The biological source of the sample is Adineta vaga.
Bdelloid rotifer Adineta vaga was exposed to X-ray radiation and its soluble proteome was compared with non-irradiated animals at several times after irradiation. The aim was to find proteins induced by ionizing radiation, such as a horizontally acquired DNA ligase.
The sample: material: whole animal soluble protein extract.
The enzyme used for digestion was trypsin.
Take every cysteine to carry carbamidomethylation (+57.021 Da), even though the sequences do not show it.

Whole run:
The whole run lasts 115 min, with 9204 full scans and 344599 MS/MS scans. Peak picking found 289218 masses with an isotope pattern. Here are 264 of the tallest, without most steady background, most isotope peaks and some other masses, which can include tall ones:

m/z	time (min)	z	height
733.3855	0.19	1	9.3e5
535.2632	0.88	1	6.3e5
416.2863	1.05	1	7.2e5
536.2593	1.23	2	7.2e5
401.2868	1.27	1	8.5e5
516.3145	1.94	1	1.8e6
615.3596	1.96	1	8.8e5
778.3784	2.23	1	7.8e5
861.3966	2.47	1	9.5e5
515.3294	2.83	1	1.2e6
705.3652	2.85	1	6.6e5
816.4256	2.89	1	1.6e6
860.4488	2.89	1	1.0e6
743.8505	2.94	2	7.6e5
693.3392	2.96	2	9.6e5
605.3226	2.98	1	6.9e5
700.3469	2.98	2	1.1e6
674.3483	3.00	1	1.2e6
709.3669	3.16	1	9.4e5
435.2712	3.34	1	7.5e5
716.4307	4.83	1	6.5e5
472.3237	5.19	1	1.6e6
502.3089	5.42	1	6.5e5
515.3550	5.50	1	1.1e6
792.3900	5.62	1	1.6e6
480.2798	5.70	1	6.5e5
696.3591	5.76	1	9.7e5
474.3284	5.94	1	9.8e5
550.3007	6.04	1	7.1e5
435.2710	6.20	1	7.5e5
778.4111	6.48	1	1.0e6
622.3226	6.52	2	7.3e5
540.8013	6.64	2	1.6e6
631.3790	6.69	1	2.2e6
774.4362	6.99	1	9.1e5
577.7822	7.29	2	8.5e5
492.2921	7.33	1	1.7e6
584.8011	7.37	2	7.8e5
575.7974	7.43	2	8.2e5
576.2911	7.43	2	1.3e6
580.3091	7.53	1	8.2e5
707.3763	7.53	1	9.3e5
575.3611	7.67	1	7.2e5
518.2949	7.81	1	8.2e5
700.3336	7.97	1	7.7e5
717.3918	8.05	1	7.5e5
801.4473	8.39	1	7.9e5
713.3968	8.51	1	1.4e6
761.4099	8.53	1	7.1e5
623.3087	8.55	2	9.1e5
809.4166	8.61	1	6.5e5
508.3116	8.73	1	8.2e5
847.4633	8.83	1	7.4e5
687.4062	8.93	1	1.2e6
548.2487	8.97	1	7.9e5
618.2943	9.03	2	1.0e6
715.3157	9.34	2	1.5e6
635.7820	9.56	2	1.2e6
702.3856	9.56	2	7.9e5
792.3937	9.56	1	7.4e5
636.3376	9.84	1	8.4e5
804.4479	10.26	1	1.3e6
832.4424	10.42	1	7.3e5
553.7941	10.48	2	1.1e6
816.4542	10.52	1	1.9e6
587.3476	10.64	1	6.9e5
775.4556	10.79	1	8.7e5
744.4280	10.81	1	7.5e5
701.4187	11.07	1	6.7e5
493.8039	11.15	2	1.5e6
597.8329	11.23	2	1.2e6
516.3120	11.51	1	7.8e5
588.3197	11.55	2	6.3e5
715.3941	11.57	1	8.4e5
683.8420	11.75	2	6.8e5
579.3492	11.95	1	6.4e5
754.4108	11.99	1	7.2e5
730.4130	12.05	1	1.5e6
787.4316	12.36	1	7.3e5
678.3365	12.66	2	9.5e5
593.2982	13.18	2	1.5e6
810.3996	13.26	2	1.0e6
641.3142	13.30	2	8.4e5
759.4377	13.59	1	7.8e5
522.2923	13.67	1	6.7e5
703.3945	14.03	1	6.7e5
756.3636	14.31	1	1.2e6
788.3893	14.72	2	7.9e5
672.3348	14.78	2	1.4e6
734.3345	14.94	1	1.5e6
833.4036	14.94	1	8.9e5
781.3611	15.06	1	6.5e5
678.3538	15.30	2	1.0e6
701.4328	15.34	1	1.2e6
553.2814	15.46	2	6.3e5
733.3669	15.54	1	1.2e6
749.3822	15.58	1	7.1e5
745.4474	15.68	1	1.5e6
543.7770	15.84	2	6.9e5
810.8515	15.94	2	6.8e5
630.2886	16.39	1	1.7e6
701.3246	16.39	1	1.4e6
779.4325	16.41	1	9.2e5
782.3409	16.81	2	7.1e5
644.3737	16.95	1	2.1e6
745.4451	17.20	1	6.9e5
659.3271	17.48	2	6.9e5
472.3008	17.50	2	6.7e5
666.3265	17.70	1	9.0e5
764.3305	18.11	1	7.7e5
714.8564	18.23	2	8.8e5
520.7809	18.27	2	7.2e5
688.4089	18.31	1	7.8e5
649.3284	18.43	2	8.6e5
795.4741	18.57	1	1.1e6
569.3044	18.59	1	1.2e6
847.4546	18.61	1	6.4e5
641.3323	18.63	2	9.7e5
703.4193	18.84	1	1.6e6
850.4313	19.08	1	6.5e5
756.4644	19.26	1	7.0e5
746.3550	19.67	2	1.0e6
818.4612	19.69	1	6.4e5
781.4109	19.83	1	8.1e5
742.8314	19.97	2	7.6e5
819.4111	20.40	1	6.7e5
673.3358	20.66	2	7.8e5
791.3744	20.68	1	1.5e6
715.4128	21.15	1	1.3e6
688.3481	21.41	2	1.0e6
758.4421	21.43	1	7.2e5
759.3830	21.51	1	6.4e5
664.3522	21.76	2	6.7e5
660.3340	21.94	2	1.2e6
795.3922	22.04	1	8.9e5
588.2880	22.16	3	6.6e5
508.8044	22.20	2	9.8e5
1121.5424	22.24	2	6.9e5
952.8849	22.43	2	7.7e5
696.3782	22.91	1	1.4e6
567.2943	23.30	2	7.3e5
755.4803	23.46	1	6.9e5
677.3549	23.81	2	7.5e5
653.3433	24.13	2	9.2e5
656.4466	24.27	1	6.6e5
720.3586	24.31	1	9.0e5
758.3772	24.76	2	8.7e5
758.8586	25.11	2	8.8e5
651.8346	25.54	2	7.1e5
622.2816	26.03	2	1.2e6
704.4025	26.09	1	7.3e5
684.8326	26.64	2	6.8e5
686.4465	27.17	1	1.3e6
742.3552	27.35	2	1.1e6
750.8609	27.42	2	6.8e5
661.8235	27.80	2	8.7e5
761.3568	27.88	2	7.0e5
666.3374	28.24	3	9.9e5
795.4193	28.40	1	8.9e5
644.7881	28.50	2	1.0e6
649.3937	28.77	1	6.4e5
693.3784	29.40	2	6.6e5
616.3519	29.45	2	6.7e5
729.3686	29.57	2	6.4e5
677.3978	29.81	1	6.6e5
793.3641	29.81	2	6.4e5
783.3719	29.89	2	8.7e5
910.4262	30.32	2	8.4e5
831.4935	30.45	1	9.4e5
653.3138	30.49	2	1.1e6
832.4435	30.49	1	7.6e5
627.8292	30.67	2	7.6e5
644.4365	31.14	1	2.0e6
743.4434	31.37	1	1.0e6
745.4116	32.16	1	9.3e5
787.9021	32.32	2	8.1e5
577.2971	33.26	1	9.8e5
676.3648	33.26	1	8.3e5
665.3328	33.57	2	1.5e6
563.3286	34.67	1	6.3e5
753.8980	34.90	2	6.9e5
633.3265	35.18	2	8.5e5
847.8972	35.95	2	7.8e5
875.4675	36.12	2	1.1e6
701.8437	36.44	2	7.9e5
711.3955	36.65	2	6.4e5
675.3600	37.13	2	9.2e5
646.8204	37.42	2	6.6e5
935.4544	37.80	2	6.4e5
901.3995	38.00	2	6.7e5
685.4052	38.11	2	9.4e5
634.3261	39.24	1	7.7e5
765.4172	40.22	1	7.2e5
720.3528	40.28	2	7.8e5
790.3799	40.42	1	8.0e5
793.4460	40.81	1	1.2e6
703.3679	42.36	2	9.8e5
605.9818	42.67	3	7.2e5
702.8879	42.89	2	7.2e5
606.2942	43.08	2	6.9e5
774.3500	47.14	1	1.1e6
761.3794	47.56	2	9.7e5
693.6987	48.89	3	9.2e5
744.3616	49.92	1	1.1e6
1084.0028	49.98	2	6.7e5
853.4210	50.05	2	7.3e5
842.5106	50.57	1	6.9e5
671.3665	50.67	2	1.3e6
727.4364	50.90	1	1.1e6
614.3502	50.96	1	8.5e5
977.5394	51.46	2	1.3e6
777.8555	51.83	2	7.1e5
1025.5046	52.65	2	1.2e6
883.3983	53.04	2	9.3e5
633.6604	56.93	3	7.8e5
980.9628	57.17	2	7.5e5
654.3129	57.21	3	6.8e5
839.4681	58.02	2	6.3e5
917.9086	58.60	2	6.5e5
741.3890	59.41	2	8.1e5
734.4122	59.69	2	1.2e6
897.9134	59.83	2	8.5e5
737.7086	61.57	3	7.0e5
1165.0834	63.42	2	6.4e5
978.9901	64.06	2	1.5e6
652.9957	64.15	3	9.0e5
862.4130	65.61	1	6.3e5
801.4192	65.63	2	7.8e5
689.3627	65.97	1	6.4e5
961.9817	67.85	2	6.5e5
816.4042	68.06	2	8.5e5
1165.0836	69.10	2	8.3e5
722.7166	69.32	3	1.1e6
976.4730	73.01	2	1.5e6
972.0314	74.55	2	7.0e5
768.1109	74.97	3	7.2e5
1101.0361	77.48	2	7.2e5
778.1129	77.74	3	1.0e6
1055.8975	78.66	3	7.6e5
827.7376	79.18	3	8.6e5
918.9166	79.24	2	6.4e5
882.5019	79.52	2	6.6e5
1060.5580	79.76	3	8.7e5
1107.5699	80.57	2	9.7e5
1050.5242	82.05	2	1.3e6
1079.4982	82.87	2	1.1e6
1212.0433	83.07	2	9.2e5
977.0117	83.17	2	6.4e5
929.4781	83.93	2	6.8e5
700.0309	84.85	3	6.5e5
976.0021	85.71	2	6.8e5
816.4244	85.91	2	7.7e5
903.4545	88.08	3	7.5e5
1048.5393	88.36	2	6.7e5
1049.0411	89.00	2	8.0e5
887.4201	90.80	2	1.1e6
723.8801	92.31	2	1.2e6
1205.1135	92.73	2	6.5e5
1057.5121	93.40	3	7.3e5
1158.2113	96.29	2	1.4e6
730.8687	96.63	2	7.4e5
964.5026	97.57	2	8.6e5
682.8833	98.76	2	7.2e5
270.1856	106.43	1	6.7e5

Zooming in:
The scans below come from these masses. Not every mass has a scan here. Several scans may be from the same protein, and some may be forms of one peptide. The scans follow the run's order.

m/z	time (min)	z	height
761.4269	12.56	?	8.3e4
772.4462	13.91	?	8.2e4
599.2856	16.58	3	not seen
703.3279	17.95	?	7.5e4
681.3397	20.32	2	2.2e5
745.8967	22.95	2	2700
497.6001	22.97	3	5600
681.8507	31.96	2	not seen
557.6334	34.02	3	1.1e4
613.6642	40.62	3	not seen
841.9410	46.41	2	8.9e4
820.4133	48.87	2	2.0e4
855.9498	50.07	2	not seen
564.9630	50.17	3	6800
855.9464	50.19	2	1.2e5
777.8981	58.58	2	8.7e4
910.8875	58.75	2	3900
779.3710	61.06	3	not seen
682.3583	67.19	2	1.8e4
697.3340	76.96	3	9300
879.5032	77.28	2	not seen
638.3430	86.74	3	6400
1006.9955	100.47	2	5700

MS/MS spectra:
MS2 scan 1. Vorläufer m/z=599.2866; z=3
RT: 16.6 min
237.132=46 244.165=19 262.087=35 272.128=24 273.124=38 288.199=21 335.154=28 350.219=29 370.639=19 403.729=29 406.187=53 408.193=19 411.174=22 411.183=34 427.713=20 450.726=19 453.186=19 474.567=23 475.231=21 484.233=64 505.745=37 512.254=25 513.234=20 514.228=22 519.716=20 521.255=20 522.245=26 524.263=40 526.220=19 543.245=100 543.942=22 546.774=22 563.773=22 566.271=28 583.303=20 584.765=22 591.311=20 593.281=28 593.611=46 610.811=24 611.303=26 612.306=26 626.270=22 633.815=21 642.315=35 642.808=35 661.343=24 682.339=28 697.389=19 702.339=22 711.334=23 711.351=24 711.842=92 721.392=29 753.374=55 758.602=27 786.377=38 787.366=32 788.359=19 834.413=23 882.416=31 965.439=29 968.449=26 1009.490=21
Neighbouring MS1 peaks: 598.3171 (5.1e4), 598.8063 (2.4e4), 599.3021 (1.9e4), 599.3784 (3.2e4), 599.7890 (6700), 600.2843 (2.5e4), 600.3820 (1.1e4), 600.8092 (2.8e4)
Top hit: TCLHVAAEQGSVHACR
Confidence: confident, 99%
Source protein: Inversin (EDS130_LOCUS22580, A0A814SX91, Adineta ricciae)
Peak labels:
* 262.087 = b2
* 272.128 = y4 2+
* 335.154 = y2
* 350.219 = internal LHV
* 406.187 = y3
* 411.183 = internal CLH
* 474.567 = y13 3+
* 505.745 = b9 2+
* 513.234 = y9-H2O 2+
* 522.245 = y9 2+
* 526.220 = y4-NH3
* 543.245 = y4
* 583.303 = a5
* 584.765 = y11-NH3 2+
* 593.281 = y11 2+
* 593.611 = p-NH3 3+
* 611.303 = b5
* 633.815 = y12-H2O 2+
* 642.315 = y5
* 642.808 = y12 2+
* 682.339 = b6
* 702.339 = y13-H2O 2+
* 711.334 = y13 2+
* 753.374 = b7
* 786.377 = y7
* 882.416 = b8

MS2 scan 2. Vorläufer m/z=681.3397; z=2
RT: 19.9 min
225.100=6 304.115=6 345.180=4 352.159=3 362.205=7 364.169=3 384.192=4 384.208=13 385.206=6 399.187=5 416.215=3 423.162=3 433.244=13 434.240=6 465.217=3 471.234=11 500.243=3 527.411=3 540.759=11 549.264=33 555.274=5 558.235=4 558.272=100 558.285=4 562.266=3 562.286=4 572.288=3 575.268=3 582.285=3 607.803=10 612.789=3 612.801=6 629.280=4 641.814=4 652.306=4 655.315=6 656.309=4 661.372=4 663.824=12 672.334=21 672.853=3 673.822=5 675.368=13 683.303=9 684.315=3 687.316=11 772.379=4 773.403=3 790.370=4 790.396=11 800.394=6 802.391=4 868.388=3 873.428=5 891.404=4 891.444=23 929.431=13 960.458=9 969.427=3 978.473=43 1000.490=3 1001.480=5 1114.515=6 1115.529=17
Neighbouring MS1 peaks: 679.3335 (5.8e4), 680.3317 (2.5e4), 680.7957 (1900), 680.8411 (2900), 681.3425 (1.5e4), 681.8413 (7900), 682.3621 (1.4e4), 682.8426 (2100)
Top hit: no confident match

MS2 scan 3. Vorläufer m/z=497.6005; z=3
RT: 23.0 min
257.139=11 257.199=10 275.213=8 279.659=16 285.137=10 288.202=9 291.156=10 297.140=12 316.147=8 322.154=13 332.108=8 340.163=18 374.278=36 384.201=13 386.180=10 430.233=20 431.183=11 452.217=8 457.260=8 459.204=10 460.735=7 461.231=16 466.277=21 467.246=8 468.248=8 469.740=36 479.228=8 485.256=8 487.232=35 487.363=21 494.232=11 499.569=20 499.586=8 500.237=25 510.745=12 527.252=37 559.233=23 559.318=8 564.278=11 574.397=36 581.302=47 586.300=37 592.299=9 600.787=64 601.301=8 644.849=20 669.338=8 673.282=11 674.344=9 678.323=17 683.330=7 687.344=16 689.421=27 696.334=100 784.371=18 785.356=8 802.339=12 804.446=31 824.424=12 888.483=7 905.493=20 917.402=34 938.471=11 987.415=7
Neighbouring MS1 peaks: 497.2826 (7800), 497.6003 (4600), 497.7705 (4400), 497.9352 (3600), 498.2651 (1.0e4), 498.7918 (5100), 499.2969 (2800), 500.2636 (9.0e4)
Top hit: TTHFVTDDSIVKK
Confidence: confident, 99%
Source protein: CTP synthase (EDS130_LOCUS8654, A0A813XU54, Adineta ricciae)
Peak labels:
* 257.199 = y2-H2O
* 275.213 = y2
* 322.154 = b3-H2O
* 332.108 = internal TDD
* 340.163 = b3
* 374.278 = y3
* 384.201 = internal HFV
* 430.233 = y11 3+
* 459.204 = b8 2+
* 485.256 = internal THFV
* 487.232 = b4
* 487.363 = y4
* 574.397 = y5
* 586.300 = b5
* 644.849 = y11 2+
* 669.338 = b6-H2O
* 687.344 = b6
* 689.421 = y6
* 784.371 = b7-H2O
* 804.446 = y7
* 888.483 = y8-NH3
* 905.493 = y8
* 917.402 = b8

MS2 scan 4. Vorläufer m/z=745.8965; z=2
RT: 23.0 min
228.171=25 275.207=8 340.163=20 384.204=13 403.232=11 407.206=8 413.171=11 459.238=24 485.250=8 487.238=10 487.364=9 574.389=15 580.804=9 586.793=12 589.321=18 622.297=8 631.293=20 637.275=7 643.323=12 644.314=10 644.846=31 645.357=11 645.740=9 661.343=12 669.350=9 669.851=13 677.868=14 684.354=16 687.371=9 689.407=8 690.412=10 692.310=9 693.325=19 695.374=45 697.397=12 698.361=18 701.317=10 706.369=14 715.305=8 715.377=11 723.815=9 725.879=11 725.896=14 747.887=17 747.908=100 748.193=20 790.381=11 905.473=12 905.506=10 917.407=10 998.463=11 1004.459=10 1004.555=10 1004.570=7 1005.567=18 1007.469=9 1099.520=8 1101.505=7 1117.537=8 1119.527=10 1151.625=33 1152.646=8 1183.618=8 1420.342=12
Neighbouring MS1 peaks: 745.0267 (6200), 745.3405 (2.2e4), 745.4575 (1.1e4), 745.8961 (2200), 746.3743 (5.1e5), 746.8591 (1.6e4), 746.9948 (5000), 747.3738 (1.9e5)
Same neutral mass as scan 3, at another charge and at about the same time. The peaks in common include scan 3's b4, b8, y2, y4, y5, y6, y8 and y11 2+.
Top hit: TTHFVTDDSIVKK
Confidence: confident, 99%
Source protein: CTP synthase (EDS130_LOCUS8654, A0A813XU54, Adineta ricciae)
Peak labels:
* 275.207 = y2
* 340.163 = b3
* 384.204 = internal HFV
* 459.238 = a4
* 485.250 = internal THFV
* 487.238 = b4
* 487.364 = y4
* 574.389 = y5
* 644.846 = y11 2+
* 689.407 = y6
* 695.374 = y12 2+
* 905.506 = y8
* 917.407 = b8
* 1004.570 = y9
* 1099.520 = b10-H2O
* 1117.537 = b10
* 1151.625 = y10

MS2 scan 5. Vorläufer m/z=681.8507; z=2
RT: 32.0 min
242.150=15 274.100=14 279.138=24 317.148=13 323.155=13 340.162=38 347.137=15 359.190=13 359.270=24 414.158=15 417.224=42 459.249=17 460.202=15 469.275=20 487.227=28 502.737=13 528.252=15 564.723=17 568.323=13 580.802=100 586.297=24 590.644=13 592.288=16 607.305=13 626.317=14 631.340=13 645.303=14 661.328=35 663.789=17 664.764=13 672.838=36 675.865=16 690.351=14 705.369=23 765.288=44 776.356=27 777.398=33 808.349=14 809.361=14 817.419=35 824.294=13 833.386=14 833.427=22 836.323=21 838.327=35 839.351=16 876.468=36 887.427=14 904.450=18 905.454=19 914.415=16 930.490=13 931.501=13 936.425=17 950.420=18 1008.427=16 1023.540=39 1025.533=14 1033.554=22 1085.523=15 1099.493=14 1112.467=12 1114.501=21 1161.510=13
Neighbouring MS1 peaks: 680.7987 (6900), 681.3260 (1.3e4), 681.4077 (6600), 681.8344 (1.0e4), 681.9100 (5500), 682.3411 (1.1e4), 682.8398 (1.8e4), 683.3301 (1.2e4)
Relative to scan 4, the neutral mass is about 128.09 Da lighter. Recurring here: scan 4's b3 and b4. Moved by the same mass, divided by the ion's charge: scan 4's y4 to 359.270 (y3 here), y8 to 777.398 (y7 here), y9 to 876.468 (y8 here), y10 to 1023.540 (y9 here), y11 2+ to 580.802 (y10 2+ here).
Top hit: TTHFVTDDSIVK
Confidence: fairly confident, 90%
Source protein: CTP synthase (EDS130_LOCUS8654, A0A813XU54, Adineta ricciae)
Peak labels:
* 340.162 = b3
* 359.270 = y3
* 487.227 = b4
* 580.802 = y10 2+
* 586.297 = b5
* 672.838 = p-H2O 2+
* 777.398 = y7
* 876.468 = y8
* 1023.540 = y9
* 1099.493 = b10-H2O

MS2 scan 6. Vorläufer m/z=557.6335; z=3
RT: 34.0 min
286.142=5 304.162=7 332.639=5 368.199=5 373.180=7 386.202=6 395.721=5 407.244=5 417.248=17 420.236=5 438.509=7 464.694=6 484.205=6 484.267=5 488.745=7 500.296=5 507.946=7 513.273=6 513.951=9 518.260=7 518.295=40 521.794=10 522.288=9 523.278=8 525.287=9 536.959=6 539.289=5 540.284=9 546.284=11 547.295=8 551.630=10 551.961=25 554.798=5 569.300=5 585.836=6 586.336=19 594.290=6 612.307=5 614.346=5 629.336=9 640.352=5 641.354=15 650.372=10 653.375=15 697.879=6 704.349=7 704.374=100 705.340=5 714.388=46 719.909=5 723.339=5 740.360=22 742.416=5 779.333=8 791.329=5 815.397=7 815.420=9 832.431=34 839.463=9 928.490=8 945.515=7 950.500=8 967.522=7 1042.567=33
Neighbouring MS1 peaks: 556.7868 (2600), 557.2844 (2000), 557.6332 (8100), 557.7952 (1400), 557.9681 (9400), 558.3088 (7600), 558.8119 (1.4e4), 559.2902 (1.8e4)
Top hit: DKEQKPLQWTIER
Confidence: fairly confident, 95%
Source protein: Inversin (EDS130_LOCUS22580, A0A814SX91, Adineta ricciae)
Peak labels:
* 304.162 = y2
* 386.202 = internal KEQ
* 417.248 = y3
* 420.236 = b7 2+
* 484.205 = b4-NH3
* 484.267 = b8 2+
* 513.273 = y8-NH3 2+
* 518.295 = y4
* 521.794 = y8 2+
* 525.287 = internal PLQW
* 551.630 = p-H2O 3+
* 551.961 = p-NH3 3+
* 585.836 = y9 2+
* 612.307 = b5-NH3
* 641.354 = y10-NH3 2+
* 704.374 = y5
* 714.388 = y11 2+
* 815.397 = y6-NH3
* 832.431 = y6
* 839.463 = b7
* 928.490 = y7-NH3
* 945.515 = y7
* 950.500 = b8-NH3
* 967.522 = b8
* 1042.567 = y8

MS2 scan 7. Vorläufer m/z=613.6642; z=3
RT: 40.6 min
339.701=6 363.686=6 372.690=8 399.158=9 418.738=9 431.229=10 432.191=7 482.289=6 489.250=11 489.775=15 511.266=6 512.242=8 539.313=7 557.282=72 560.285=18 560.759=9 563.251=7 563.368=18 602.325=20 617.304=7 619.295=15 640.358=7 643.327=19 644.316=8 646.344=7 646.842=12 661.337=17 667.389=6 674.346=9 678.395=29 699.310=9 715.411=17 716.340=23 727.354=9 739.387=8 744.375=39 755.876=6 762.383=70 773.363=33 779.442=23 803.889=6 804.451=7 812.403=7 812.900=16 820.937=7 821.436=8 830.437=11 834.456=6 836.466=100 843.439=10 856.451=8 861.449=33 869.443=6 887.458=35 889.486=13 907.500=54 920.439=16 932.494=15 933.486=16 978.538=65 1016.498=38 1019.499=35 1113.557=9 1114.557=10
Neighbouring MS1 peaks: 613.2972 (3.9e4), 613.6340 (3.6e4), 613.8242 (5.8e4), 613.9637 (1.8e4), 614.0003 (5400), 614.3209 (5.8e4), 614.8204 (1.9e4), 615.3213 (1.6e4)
Top hit: KAGTMATTVAAGTDFLKR
Confidence: confident, 99%
Source protein: Uncharacterized protein (EDS130_LOCUS11806, A0A816DAJ4, Adineta ricciae)
Peak labels:
* 339.701 = y5 2+
* 372.690 = b8-H2O 2+
* 418.738 = y7 2+
* 431.229 = b9 2+
* 489.250 = b5
* 489.775 = y9 2+
* 539.313 = y10 2+
* 560.285 = b6
* 563.368 = y4
* 640.358 = y12 2+
* 643.327 = b7-H2O
* 644.316 = b7-NH3
* 661.337 = b7
* 678.395 = y5
* 744.375 = b8-H2O
* 762.383 = b8
* 779.442 = y6
* 836.466 = y7
* 843.439 = b9-H2O
* 861.449 = b9
* 889.486 = y8-H2O
* 907.500 = y8
* 932.494 = b10
* 978.538 = y9
Likely interfering peptide: LPEGDLGQEIR, charge 2, m/z 613.82; its peaks: y5 602.325, y6 715.411, y7 830.437, y8 887.458, y9 1016.498, y10 1113.557

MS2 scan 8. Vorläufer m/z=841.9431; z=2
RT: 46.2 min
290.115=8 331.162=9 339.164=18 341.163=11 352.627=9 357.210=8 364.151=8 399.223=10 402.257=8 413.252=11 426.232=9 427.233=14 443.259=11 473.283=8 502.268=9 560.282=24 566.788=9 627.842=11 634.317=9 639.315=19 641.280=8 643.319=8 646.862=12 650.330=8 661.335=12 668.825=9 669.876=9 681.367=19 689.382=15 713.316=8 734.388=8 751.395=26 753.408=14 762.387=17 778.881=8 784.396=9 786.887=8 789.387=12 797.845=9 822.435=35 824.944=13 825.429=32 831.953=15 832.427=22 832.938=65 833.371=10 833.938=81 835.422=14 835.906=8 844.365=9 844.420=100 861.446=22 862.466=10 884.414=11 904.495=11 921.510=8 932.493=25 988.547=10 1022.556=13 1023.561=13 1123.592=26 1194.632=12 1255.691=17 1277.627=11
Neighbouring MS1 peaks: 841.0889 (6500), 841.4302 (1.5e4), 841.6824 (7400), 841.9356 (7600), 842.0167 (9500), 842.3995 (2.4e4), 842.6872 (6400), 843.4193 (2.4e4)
Against scan 7, the neutral mass is about 156.10 Da lighter. Recurring here: scan 7's b6, b7, b8, b9 and b10. Moved by the same mass: that scan's y8 to 751.395 (y7 here), y9 to 822.435 (y8 here).
Top hit: KAGTMATTVAAGTDFLK
Confidence: fairly confident, 90%
Source protein: Uncharacterized protein (EDS130_LOCUS11806, A0A816DAJ4, Adineta ricciae)
Peak labels:
* 290.115 = internal GTM
* 364.151 = internal TDF
* 502.268 = b11 2+
* 560.282 = b6
* 643.319 = b7-H2O
* 661.335 = b7
* 734.388 = a8
* 751.395 = y7
* 762.387 = b8
* 822.435 = y8
* 832.938 = p-H2O 2+
* 844.420 = b9-NH3
* 861.446 = b9
* 904.495 = y9-NH3
* 921.510 = y9
* 932.493 = b10
* 1022.556 = y10
* 1023.561 = y10 iso1
* 1123.592 = y11
* 1194.632 = y12

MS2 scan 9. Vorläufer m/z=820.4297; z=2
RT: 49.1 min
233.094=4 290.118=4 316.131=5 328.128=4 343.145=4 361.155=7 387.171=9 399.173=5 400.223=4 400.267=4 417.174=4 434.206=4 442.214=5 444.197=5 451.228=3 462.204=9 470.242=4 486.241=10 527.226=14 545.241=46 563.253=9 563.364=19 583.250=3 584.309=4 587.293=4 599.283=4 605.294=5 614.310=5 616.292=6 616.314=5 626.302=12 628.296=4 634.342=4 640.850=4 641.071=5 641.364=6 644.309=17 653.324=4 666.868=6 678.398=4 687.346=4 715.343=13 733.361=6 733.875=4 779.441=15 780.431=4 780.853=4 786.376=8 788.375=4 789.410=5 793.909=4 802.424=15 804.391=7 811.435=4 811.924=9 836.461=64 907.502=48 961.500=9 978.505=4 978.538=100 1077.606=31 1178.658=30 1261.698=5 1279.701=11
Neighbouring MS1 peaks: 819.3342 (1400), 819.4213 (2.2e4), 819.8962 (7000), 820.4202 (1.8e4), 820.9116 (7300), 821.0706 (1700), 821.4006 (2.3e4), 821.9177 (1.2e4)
Against scan 7, the neutral mass is about 199.13 Da lighter. Shared peaks include scan 7's y4, y5, y6, y7, y8 and y9. Shifted by that mass: scan 7's b5 to 290.118 (b3 here), b6 to 361.155 (b4 here), b7 to 462.204 (b5 here), b8 to 563.253 (b6 here), b10 to 733.361 (b8 here).
Top hit: GTMATTVAAGTDFLKR
Confidence: confident, 99%
Source protein: Uncharacterized protein (EDS130_LOCUS11806, A0A816DAJ4, Adineta ricciae)
Peak labels:
* 233.094 = internal TM
* 290.118 = b3
* 343.145 = b4-H2O
* 361.155 = b4
* 434.206 = a5
* 444.197 = b5-H2O
* 462.204 = b5
* 545.241 = b6-H2O
* 563.253 = b6
* 563.364 = y4
* 644.309 = b7-H2O
* 666.868 = y13-H2O 2+
* 678.398 = y5
* 715.343 = b8-H2O
* 733.361 = b8
* 779.441 = y6
* 786.376 = b9-H2O
* 804.391 = b9
* 811.435 = p-H2O 2+
* 811.924 = p-NH3 2+
* 836.461 = y7
* 907.502 = y8
* 961.500 = y9-NH3
* 978.538 = y9
* 1077.606 = y10
* 1178.658 = y11
* 1261.698 = y12-H2O
* 1279.701 = y12

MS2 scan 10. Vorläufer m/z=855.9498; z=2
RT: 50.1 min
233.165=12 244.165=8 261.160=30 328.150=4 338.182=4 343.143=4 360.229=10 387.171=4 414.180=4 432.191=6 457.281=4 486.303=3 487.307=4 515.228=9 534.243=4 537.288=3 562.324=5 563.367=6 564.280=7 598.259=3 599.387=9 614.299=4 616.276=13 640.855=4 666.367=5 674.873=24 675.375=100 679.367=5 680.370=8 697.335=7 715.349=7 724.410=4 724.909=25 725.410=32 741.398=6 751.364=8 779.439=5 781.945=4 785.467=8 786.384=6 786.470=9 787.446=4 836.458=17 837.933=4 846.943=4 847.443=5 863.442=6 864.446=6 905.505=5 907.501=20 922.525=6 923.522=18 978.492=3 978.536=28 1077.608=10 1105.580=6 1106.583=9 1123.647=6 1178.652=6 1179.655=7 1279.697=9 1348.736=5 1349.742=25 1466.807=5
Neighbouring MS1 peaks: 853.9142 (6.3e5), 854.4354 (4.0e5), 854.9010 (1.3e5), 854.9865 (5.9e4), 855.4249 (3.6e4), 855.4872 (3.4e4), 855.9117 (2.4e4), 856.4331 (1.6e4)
Relative to scan 9, the neutral mass is about 71.04 Da heavier. The peaks in common include scan 9's y4, y6, y7, y8, y9, y10, y11 and y12. Shifted by that mass: scan 9's b4 to 432.191 (b5 here).
Top hit: AGTMATTVAAGTDFLKR
Confidence: confident, 99%
Source protein: Uncharacterized protein (EDS130_LOCUS11806, A0A816DAJ4, Adineta ricciae)
Peak labels:
* 343.143 = b4-H2O
* 414.180 = b5-H2O
* 432.191 = b5
* 515.228 = b6-H2O
* 563.367 = y4
* 616.276 = b7-H2O
* 715.349 = b8-H2O
* 741.398 = y14 2+
* 779.439 = y6
* 786.384 = b9-H2O
* 836.458 = y7
* 846.943 = p-H2O 2+
* 847.443 = p-NH3 2+
* 907.501 = y8
* 978.536 = y9
* 1077.608 = y10
* 1178.652 = y11
* 1179.655 = y11 iso1
* 1279.697 = y12

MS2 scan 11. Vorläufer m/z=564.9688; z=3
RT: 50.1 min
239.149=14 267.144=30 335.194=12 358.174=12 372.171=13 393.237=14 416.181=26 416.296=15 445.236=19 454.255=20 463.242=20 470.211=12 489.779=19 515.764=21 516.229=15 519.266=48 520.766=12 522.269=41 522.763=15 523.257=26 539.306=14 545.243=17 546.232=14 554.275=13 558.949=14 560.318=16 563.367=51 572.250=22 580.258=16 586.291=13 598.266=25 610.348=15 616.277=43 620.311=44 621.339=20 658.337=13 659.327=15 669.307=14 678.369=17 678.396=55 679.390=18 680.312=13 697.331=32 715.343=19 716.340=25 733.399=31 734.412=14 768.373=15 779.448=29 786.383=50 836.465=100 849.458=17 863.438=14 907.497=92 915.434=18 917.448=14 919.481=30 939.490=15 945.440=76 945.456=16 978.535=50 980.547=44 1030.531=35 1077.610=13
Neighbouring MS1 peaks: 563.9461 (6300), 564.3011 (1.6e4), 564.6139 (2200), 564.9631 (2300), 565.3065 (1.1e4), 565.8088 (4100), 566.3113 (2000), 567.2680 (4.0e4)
Top hit: AGT[-18.0106]MATTVAAGTDFLKR
Confidence: doubtful, 30%
Alternative assignments: AGTMATT[-18.0106]VAAGTDFLKR - doubtful, 30%; AGTMAT[-18.0106]TVAAGTDFLKR - doubtful, 30%; something unlisted - doubtful, 10%
The site of the modification is ambiguous.
Source protein: Uncharacterized protein (EDS130_LOCUS11806, A0A816DAJ4, Adineta ricciae)
Peak labels under the best match:
* 416.296 = y3
* 454.255 = y8 2+
* 489.779 = y9 2+
* 539.306 = y10 2+
* 563.367 = y4
* 598.266 = b7-H2O
* 616.277 = b7
* 678.396 = y5
* 697.331 = b8-H2O
* 715.343 = b8
* 768.373 = b9-H2O
* 779.448 = y6
* 786.383 = b9
* 836.465 = y7
* 907.497 = y8
* 978.535 = y9
* 1077.610 = y10

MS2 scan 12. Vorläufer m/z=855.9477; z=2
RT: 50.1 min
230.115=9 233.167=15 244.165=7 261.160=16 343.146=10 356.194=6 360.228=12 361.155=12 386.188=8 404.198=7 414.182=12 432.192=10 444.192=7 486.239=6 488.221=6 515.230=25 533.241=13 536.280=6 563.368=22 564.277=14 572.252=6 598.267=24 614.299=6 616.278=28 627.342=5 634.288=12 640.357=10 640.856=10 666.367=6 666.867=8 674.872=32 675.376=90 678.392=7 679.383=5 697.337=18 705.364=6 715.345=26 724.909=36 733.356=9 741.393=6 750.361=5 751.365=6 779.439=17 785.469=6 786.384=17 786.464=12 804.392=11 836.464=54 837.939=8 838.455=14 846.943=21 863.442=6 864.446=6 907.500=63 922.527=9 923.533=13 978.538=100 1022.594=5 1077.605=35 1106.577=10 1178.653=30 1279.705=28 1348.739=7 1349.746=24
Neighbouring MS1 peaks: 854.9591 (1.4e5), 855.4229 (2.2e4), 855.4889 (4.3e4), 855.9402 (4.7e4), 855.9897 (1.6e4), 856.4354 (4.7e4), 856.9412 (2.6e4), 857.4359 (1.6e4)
The same precursor as scan 10 and at about the same time. Recurring here: scan 10's y6, y7, y8, y9, y10, y11, y12 and y14 2+.
Top hit: AGTMATTVAAGTDFLKR
Confidence: confident, 99%
Source protein: Uncharacterized protein (EDS130_LOCUS11806, A0A816DAJ4, Adineta ricciae)
Peak labels:
* 230.115 = b3
* 233.167 = internal FL-CO
* 261.160 = internal FL
* 343.146 = b4-H2O
* 361.155 = b4
* 404.198 = a5
* 414.182 = b5-H2O
* 432.192 = b5
* 515.230 = b6-H2O
* 533.241 = b6
* 563.368 = y4
* 616.278 = b7-H2O
* 634.288 = b7
* 640.357 = y12 2+
* 640.856 = y12 2+ iso1
* 666.867 = y13-H2O 2+
* 678.392 = y5
* 705.364 = a8
* 715.345 = b8-H2O
* 733.356 = b8
* 741.393 = y14 2+
* 779.439 = y6
* 786.384 = b9-H2O
* 804.392 = b9
* 836.464 = y7
* 846.943 = p-H2O 2+
* 907.500 = y8
* 978.538 = y9
* 1077.605 = y10
* 1178.653 = y11
* 1279.705 = y12

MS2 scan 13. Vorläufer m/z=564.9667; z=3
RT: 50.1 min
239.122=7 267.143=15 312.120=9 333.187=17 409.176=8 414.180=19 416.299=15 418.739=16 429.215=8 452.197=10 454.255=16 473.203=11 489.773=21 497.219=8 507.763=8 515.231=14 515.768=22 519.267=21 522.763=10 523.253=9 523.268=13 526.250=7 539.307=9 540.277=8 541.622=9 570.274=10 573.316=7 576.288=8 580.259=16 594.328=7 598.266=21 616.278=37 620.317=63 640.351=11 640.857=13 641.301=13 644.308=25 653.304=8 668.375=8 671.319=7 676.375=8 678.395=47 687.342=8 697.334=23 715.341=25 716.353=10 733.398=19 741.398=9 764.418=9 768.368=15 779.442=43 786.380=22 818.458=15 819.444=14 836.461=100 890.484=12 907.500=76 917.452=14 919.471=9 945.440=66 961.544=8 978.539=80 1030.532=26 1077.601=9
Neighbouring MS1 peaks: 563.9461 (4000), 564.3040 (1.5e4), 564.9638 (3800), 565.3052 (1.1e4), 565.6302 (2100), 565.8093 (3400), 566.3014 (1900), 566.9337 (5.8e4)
Relative to scan 12, the neutral mass is about 18.00 Da lighter. The peaks in common include that scan's y5, y6, y7, y8, y9, y10, y12 2+ and y14 2+. Moved by the same mass: that scan's b5 to 414.180, b6 to 515.231, b7 to 616.278, b8 to 715.341, b9 to 786.380.
Top hit: AGT[-18.0106]MATTVAAGTDFLKR
Confidence: fairly confident, 85%
Alternative assignments: something unlisted - doubtful, 15%
Source protein: Uncharacterized protein (EDS130_LOCUS11806, A0A816DAJ4, Adineta ricciae)
Peak labels:
* 414.180 = b5
* 416.299 = y3
* 418.739 = y7 2+
* 454.255 = y8 2+
* 489.773 = y9 2+
* 497.219 = b6-H2O
* 515.231 = b6
* 539.307 = y10 2+
* 598.266 = b7-H2O
* 616.278 = b7
* 640.351 = y12 2+
* 640.857 = y12 2+ iso1
* 678.395 = y5
* 697.334 = b8-H2O
* 715.341 = b8
* 741.398 = y14 2+
* 768.368 = b9-H2O
* 779.442 = y6
* 786.380 = b9
* 818.458 = y7-H2O
* 819.444 = y7-NH3
* 836.461 = y7
* 890.484 = y8-NH3
* 907.500 = y8
* 978.539 = y9
* 1077.601 = y10

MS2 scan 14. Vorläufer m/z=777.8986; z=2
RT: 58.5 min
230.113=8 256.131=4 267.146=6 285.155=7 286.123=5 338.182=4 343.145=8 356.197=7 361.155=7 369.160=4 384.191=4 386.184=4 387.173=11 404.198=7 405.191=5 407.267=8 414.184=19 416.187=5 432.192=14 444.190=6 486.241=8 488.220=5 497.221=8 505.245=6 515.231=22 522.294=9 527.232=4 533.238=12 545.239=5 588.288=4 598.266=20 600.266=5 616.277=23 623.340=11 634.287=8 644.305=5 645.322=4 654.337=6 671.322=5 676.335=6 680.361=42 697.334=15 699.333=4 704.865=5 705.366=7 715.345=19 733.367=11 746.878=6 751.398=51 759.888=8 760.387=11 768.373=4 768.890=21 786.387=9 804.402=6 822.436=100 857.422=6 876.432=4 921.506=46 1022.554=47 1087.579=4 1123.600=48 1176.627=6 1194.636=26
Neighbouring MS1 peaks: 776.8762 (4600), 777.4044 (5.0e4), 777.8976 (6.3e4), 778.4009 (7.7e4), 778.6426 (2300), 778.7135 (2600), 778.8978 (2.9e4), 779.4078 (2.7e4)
Relative to scan 8, this peptide measures about 128.09 Da lighter. The peaks in common include that scan's y7, y8, y9, y10, y11 and y12. Shifted by that mass: that scan's b6 to 432.192 (b5 here), b7 to 533.238 (b6 here), b8 to 634.287 (b7 here).
Top hit: AGTMATTVAAGTDFLK
Confidence: confident, 99%
Source protein: Uncharacterized protein (EDS130_LOCUS11806, A0A816DAJ4, Adineta ricciae)
Peak labels:
* 230.113 = b3
* 343.145 = b4-H2O
* 361.155 = b4
* 404.198 = a5
* 407.267 = y3
* 414.184 = b5-H2O
* 432.192 = b5
* 505.245 = a6
* 515.231 = b6-H2O
* 522.294 = y4
* 533.238 = b6
* 616.277 = b7-H2O
* 623.340 = y5
* 634.287 = b7
* 654.337 = y13-H2O 2+
* 680.361 = y6
* 704.865 = y14-H2O 2+
* 705.366 = y14-H2O 2+ iso1
* 715.345 = b8-H2O
* 751.398 = y7
* 768.890 = p-H2O 2+
* 786.387 = b9-H2O
* 822.436 = y8
* 857.422 = b10-H2O
* 921.506 = y9
* 1022.554 = y10
* 1123.600 = y11
* 1176.627 = y12-H2O
* 1194.636 = y12

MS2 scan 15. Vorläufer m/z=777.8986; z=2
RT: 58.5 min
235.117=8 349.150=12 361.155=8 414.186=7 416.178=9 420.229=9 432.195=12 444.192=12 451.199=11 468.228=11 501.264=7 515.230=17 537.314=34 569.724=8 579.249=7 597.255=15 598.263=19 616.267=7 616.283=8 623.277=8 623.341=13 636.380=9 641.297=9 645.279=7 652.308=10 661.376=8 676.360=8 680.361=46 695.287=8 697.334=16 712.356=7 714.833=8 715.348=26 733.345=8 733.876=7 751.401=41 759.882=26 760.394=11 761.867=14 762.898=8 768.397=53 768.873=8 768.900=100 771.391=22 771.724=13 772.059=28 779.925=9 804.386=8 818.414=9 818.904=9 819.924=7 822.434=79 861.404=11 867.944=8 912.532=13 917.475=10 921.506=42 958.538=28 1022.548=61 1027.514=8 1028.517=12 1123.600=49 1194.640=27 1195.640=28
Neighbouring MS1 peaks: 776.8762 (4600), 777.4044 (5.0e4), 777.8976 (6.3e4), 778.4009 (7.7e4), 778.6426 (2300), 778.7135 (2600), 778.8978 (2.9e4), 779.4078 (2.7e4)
Same precursor as scan 14 and at about the same time. Shared peaks include scan 14's y5, y6, y7, y8, y9, y10, y11 and y12.
Top hit: AGTMATTVAAGTDFLK
Confidence: confident, 99%
Source protein: Uncharacterized protein (EDS130_LOCUS11806, A0A816DAJ4, Adineta ricciae)
Peak labels:
* 361.155 = b4
* 414.186 = b5-H2O
* 432.195 = b5
* 515.230 = b6-H2O
* 616.283 = b7-H2O
* 623.341 = y5
* 680.361 = y6
* 715.348 = b8-H2O
* 751.401 = y7
* 768.900 = p-H2O 2+
* 804.386 = b9
* 822.434 = y8
* 921.506 = y9
* 1022.548 = y10
* 1123.600 = y11
* 1194.640 = y12
* 1195.640 = y12 iso1

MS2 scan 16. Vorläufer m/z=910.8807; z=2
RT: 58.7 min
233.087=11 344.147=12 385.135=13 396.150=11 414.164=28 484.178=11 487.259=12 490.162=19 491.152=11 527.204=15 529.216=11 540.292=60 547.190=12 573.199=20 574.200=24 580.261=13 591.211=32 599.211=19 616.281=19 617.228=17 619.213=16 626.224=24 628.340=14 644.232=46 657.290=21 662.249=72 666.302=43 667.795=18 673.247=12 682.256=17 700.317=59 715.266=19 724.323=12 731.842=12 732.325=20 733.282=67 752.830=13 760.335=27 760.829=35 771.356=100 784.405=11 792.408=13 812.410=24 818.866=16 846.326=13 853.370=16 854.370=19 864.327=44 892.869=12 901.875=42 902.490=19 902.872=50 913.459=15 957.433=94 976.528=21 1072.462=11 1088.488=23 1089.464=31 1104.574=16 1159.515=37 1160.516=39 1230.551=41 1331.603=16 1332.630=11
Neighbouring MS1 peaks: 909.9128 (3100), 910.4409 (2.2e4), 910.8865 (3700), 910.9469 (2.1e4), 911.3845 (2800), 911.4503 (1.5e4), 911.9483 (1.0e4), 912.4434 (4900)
Top hit: DADGMTAAMWACHLDR
Confidence: confident, 99%
Source protein: Inversin (EDS130_LOCUS22580, A0A814SX91, Adineta ricciae)
Peak labels:
* 490.162 = b5
* 540.292 = y4
* 573.199 = b6-H2O
* 580.261 = y9 2+
* 591.211 = b6
* 644.232 = b7-H2O
* 657.290 = y11-H2O 2+
* 662.249 = b7
* 666.302 = y11 2+
* 700.317 = y5
* 715.266 = b8-H2O
* 733.282 = b8
* 760.335 = y13 2+
* 771.356 = y6
* 846.326 = b9-H2O
* 853.370 = y15 2+
* 864.327 = b9
* 901.875 = p-H2O 2+
* 957.433 = y7
* 1088.488 = y8
* 1159.515 = y9
* 1160.516 = y9 iso1
* 1230.551 = y10
* 1331.603 = y11

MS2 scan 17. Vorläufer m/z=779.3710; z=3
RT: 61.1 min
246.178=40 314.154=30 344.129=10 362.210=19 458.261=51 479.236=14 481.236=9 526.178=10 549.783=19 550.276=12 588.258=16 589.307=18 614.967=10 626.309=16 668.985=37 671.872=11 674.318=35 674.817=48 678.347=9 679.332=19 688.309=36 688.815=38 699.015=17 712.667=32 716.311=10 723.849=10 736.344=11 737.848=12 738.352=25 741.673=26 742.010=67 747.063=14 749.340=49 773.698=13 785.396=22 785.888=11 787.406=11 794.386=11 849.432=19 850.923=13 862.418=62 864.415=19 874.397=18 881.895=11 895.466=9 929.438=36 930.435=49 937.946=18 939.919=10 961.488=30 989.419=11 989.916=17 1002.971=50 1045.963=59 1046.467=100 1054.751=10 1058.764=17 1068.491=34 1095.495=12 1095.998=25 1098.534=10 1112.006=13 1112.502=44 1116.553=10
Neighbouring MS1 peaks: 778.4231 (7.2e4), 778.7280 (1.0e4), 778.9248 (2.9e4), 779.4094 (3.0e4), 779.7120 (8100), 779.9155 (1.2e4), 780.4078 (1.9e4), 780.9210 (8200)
Top hit: ISMFCQVEKDHVICMPDVK
Confidence: confident, 99%
Source protein: CTP synthase (EDS130_LOCUS8654, A0A813XU54, Adineta ricciae)
Peak labels:
* 246.178 = y2
* 314.154 = b3-H2O
* 344.129 = internal MPD
* 458.261 = y4
* 479.236 = b4
* 481.236 = y8 2+
* 526.178 = internal SMFC
* 549.783 = y9 2+
* 589.307 = y5
* 668.985 = y16 3+
* 688.309 = b11 2+
* 688.815 = b11 2+ iso1
* 712.667 = y17 3+
* 737.848 = b12 2+
* 741.673 = y18 3+
* 742.010 = y18 3+ iso1
* 749.340 = y6
* 773.698 = p-NH3 3+
* 785.396 = y13 2+
* 785.888 = b13-NH3 2+
* 794.386 = b13 2+
* 849.432 = y14 2+
* 862.418 = y7
* 874.397 = b14 2+
* 929.438 = y15 2+
* 939.919 = b15 2+
* 961.488 = y8
* 1002.971 = y16 2+
* 1045.963 = b17 2+
* 1046.467 = b17 2+ iso1
* 1068.491 = y17 2+
* 1095.495 = b18 2+
* 1095.998 = b18 2+ iso1
* 1098.534 = y9
* 1112.006 = y18 2+

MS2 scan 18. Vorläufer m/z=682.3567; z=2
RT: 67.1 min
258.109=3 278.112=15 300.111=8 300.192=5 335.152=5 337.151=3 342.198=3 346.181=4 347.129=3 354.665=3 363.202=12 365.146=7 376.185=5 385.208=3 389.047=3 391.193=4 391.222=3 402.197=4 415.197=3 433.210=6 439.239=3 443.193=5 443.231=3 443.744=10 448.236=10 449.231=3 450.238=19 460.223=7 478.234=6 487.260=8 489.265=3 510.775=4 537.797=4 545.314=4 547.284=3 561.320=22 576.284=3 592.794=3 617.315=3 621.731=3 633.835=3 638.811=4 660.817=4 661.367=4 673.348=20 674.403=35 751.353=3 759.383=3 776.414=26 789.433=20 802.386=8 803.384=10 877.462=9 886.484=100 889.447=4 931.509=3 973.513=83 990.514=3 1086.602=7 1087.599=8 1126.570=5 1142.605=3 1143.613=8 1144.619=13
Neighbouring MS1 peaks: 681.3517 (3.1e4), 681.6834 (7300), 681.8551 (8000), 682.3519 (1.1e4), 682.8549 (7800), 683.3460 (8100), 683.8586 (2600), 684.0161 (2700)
Top hit: GYGLSPDLIICR
Confidence: confident, 99%
Source protein: CTP synthase (EDS130_LOCUS8654, A0A813XU54, Adineta ricciae)
Peak labels:
* 278.112 = b3
* 335.152 = y2
* 363.202 = a4
* 391.193 = b4
* 443.744 = y7 2+
* 448.236 = y3
* 450.238 = a5
* 460.223 = b5-H2O
* 478.234 = b5
* 487.260 = y8 2+
* 561.320 = y4
* 673.348 = p-H2O 2+
* 674.403 = y5
* 789.433 = y6
* 803.384 = b8
* 886.484 = y7
* 973.513 = y8
* 1086.602 = y9
* 1087.599 = y9 iso1
* 1143.613 = y10

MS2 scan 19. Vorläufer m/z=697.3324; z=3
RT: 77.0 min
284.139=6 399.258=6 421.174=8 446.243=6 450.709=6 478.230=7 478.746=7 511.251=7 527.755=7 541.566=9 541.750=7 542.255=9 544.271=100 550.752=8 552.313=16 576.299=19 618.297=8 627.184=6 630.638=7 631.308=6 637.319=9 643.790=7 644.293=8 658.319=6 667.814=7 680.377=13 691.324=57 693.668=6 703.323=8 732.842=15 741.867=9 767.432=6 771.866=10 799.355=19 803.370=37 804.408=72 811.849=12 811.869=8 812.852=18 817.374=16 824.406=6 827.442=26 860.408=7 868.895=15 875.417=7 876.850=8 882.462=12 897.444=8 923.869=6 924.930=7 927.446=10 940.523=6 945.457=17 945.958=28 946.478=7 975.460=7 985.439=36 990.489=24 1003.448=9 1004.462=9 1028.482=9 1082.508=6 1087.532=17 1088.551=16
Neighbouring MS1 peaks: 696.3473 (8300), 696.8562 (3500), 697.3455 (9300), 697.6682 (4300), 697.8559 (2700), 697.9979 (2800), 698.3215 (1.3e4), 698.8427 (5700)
Top hit: EAPDKFEWPWIDVESNK
Confidence: fairly confident, 90%
Source protein: Inversin (EDS130_LOCUS22580, A0A814SX91, Adineta ricciae)
Peak labels:
* 284.139 = internal WP
* 541.750 = b9-H2O 2+
* 542.255 = b9-H2O 2+ iso1
* 544.271 = y9 2+
* 550.752 = b9 2+
* 576.299 = y5
* 630.638 = y15 3+
* 637.319 = y10 2+
* 643.790 = b10 2+
* 644.293 = b10 2+ iso1
* 691.324 = y6
* 799.355 = b7-H2O
* 803.370 = internal PDKFEW
* 804.408 = y7
* 817.374 = b7
* 945.457 = y15 2+
* 945.958 = y15 2+ iso1
* 975.460 = a8
* 985.439 = b8-H2O
* 990.489 = y8
* 1003.448 = b8
* 1082.508 = b9-H2O
* 1087.532 = y9

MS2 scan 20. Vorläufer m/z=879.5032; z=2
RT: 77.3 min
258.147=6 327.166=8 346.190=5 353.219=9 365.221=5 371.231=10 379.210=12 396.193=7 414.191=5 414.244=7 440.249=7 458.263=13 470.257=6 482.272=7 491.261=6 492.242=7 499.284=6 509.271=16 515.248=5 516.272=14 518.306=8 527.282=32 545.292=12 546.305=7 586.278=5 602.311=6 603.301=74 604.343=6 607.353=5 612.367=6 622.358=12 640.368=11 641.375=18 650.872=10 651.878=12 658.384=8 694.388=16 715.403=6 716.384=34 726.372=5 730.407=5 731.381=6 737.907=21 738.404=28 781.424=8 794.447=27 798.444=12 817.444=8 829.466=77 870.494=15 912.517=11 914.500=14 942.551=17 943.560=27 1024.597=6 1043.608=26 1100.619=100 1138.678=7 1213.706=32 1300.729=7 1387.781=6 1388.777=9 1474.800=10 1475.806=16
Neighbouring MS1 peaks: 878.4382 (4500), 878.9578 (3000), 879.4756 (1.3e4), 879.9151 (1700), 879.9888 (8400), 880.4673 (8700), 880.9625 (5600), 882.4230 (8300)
Top hit: GIISSSIGTILISHGFR
Confidence: confident, 99%
Source protein: CTP synthase (EDS130_LOCUS8654, A0A813XU54, Adineta ricciae)
Peak labels:
* 258.147 = internal SIG
* 353.219 = b4-H2O
* 371.231 = b4
* 379.210 = y3
* 440.249 = b5-H2O
* 458.263 = b5
* 516.272 = y4
* 527.282 = b6-H2O
* 545.292 = b6
* 586.278 = y5-NH3
* 603.301 = y5
* 607.353 = y11 2+
* 640.368 = b7-H2O
* 650.872 = y12 2+
* 658.384 = b7
* 694.388 = y13 2+
* 715.403 = b8
* 716.384 = y6
* 737.907 = y14 2+
* 738.404 = y14 2+ iso1
* 794.447 = y15 2+
* 798.444 = b9-H2O
* 829.466 = y7
* 870.494 = p-H2O 2+
* 942.551 = y8
* 1024.597 = b11-H2O
* 1043.608 = y9
* 1100.619 = y10
* 1213.706 = y11
* 1300.729 = y12
* 1387.781 = y13
* 1388.777 = y13 iso1
* 1474.800 = y14
* 1475.806 = y14 iso1

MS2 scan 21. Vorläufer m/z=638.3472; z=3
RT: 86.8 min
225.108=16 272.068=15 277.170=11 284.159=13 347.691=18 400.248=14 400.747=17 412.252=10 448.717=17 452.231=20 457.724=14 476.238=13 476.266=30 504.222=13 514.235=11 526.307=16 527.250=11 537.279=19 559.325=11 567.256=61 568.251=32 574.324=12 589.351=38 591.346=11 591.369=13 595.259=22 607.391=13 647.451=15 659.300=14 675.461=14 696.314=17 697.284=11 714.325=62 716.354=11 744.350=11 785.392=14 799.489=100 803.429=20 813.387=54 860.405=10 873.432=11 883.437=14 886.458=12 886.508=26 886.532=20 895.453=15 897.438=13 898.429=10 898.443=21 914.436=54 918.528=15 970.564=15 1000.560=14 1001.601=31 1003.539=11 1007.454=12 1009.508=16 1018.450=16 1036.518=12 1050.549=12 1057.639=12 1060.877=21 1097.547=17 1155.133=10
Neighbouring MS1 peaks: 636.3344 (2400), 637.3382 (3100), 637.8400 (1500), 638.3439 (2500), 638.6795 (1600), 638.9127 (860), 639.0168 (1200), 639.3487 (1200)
Top hit: HSLNDFVTLSPIIMAVR
Confidence: confident, 99%
Source protein: Inversin (EDS130_LOCUS22580, A0A814SX91, Adineta ricciae)
Peak labels:
* 400.248 = y7 2+
* 448.717 = b8-H2O 2+
* 452.231 = b4
* 457.724 = b8 2+
* 476.266 = y4
* 526.307 = internal PIIMA
* 567.256 = b5
* 589.351 = y5
* 591.369 = y11-H2O 2+
* 696.314 = b6-H2O
* 714.325 = b6
* 785.392 = a7
* 799.489 = y7
* 813.387 = b7
* 886.508 = y8
* 914.436 = b8
* 1009.508 = b9-H2O
* 1097.547 = b10-NH3

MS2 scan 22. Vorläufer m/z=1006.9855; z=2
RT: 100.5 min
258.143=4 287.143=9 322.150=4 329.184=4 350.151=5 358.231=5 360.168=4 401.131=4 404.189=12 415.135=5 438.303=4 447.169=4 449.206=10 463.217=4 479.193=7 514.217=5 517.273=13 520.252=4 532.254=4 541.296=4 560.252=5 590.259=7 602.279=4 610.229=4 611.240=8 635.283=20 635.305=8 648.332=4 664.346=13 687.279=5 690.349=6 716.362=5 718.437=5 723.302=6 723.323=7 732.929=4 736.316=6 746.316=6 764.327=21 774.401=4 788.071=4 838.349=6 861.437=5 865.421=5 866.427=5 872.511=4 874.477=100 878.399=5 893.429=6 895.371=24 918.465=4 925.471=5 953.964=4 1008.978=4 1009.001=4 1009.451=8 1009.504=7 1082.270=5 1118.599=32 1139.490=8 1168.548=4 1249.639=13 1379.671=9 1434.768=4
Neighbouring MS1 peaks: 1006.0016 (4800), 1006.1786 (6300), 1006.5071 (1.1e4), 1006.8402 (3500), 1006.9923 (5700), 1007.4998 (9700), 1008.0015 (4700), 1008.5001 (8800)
Top hit: EGVYWEMIMPLFIDNR
Confidence: confident, 99%
Source protein: Phosphatidylcholine transfer protein (IZO911_LOCUS17311, A0A818PW60, Adineta steineri)
Peak labels:
* 258.143 = a3
* 350.151 = internal YW
* 404.189 = y3
* 447.169 = internal WEM
* 449.206 = b4
* 479.193 = internal YWE
* 517.273 = y4
* 560.252 = internal WEMI
* 635.283 = b5
* 664.346 = y5
* 746.316 = b6-H2O
* 764.327 = b6
* 874.477 = y7
* 895.371 = b7
* 1118.599 = y9
* 1139.490 = b9
* 1249.639 = y10

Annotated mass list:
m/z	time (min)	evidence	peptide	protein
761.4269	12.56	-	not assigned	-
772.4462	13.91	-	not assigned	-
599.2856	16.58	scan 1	TCLHVAAEQGSVHACR	Inversin (A0A814SX91)
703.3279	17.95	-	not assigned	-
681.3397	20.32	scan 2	not assigned	-
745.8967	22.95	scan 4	TTHFVTDDSIVKK	CTP synthase (A0A813XU54)
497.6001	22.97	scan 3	TTHFVTDDSIVKK	CTP synthase (A0A813XU54)
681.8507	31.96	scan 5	TTHFVTDDSIVK	CTP synthase (A0A813XU54)
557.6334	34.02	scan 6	DKEQKPLQWTIER	Inversin (A0A814SX91)
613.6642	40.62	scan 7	KAGTMATTVAAGTDFLKR	Uncharacterized protein (A0A816DAJ4)
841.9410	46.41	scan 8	KAGTMATTVAAGTDFLK	Uncharacterized protein (A0A816DAJ4)
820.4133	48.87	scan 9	GTMATTVAAGTDFLKR	Uncharacterized protein (A0A816DAJ4)
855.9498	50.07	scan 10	AGTMATTVAAGTDFLKR	Uncharacterized protein (A0A816DAJ4)
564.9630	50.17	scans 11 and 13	AGT[-18.0106]MATTVAAGTDFLKR	Uncharacterized protein (A0A816DAJ4)
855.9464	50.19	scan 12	AGTMATTVAAGTDFLKR	Uncharacterized protein (A0A816DAJ4)
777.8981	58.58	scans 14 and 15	AGTMATTVAAGTDFLK	Uncharacterized protein (A0A816DAJ4)
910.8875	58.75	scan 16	DADGMTAAMWACHLDR	Inversin (A0A814SX91)
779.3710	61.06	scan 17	ISMFCQVEKDHVICMPDVK	CTP synthase (A0A813XU54)
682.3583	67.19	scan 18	GYGLSPDLIICR	CTP synthase (A0A813XU54)
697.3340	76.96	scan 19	EAPDKFEWPWIDVESNK	Inversin (A0A814SX91)
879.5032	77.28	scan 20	GIISSSIGTILISHGFR	CTP synthase (A0A813XU54)
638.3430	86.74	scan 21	HSLNDFVTLSPIIMAVR	Inversin (A0A814SX91)
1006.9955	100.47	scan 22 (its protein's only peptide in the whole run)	EGVYWEMIMPLFIDNR	Phosphatidylcholine transfer protein (A0A818PW60) (rests on one peptide)

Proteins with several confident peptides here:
- Scans 1, 6, 16, 19 and 21: 5 peptides of Inversin (EDS130_LOCUS22580, A0A814SX91, Adineta ricciae). These scans cover residues 53-65, 75-91, 99-115, 244-259 and 315-330 of its 871 residues.
- Scans 3, 4, 5, 17, 18 and 20: 5 peptides of CTP synthase (EDS130_LOCUS8654, A0A813XU54, Adineta ricciae). These scans cover residues 40-56, 229-240, 253-271 and 477-489 of its 607 residues.
- Scans 7, 8, 9, 10, 11, 12, 13, 14 and 15: 5 peptides of Uncharacterized protein (EDS130_LOCUS11806, A0A816DAJ4, Adineta ricciae). These scans cover residues 15-32 of its 156 residues.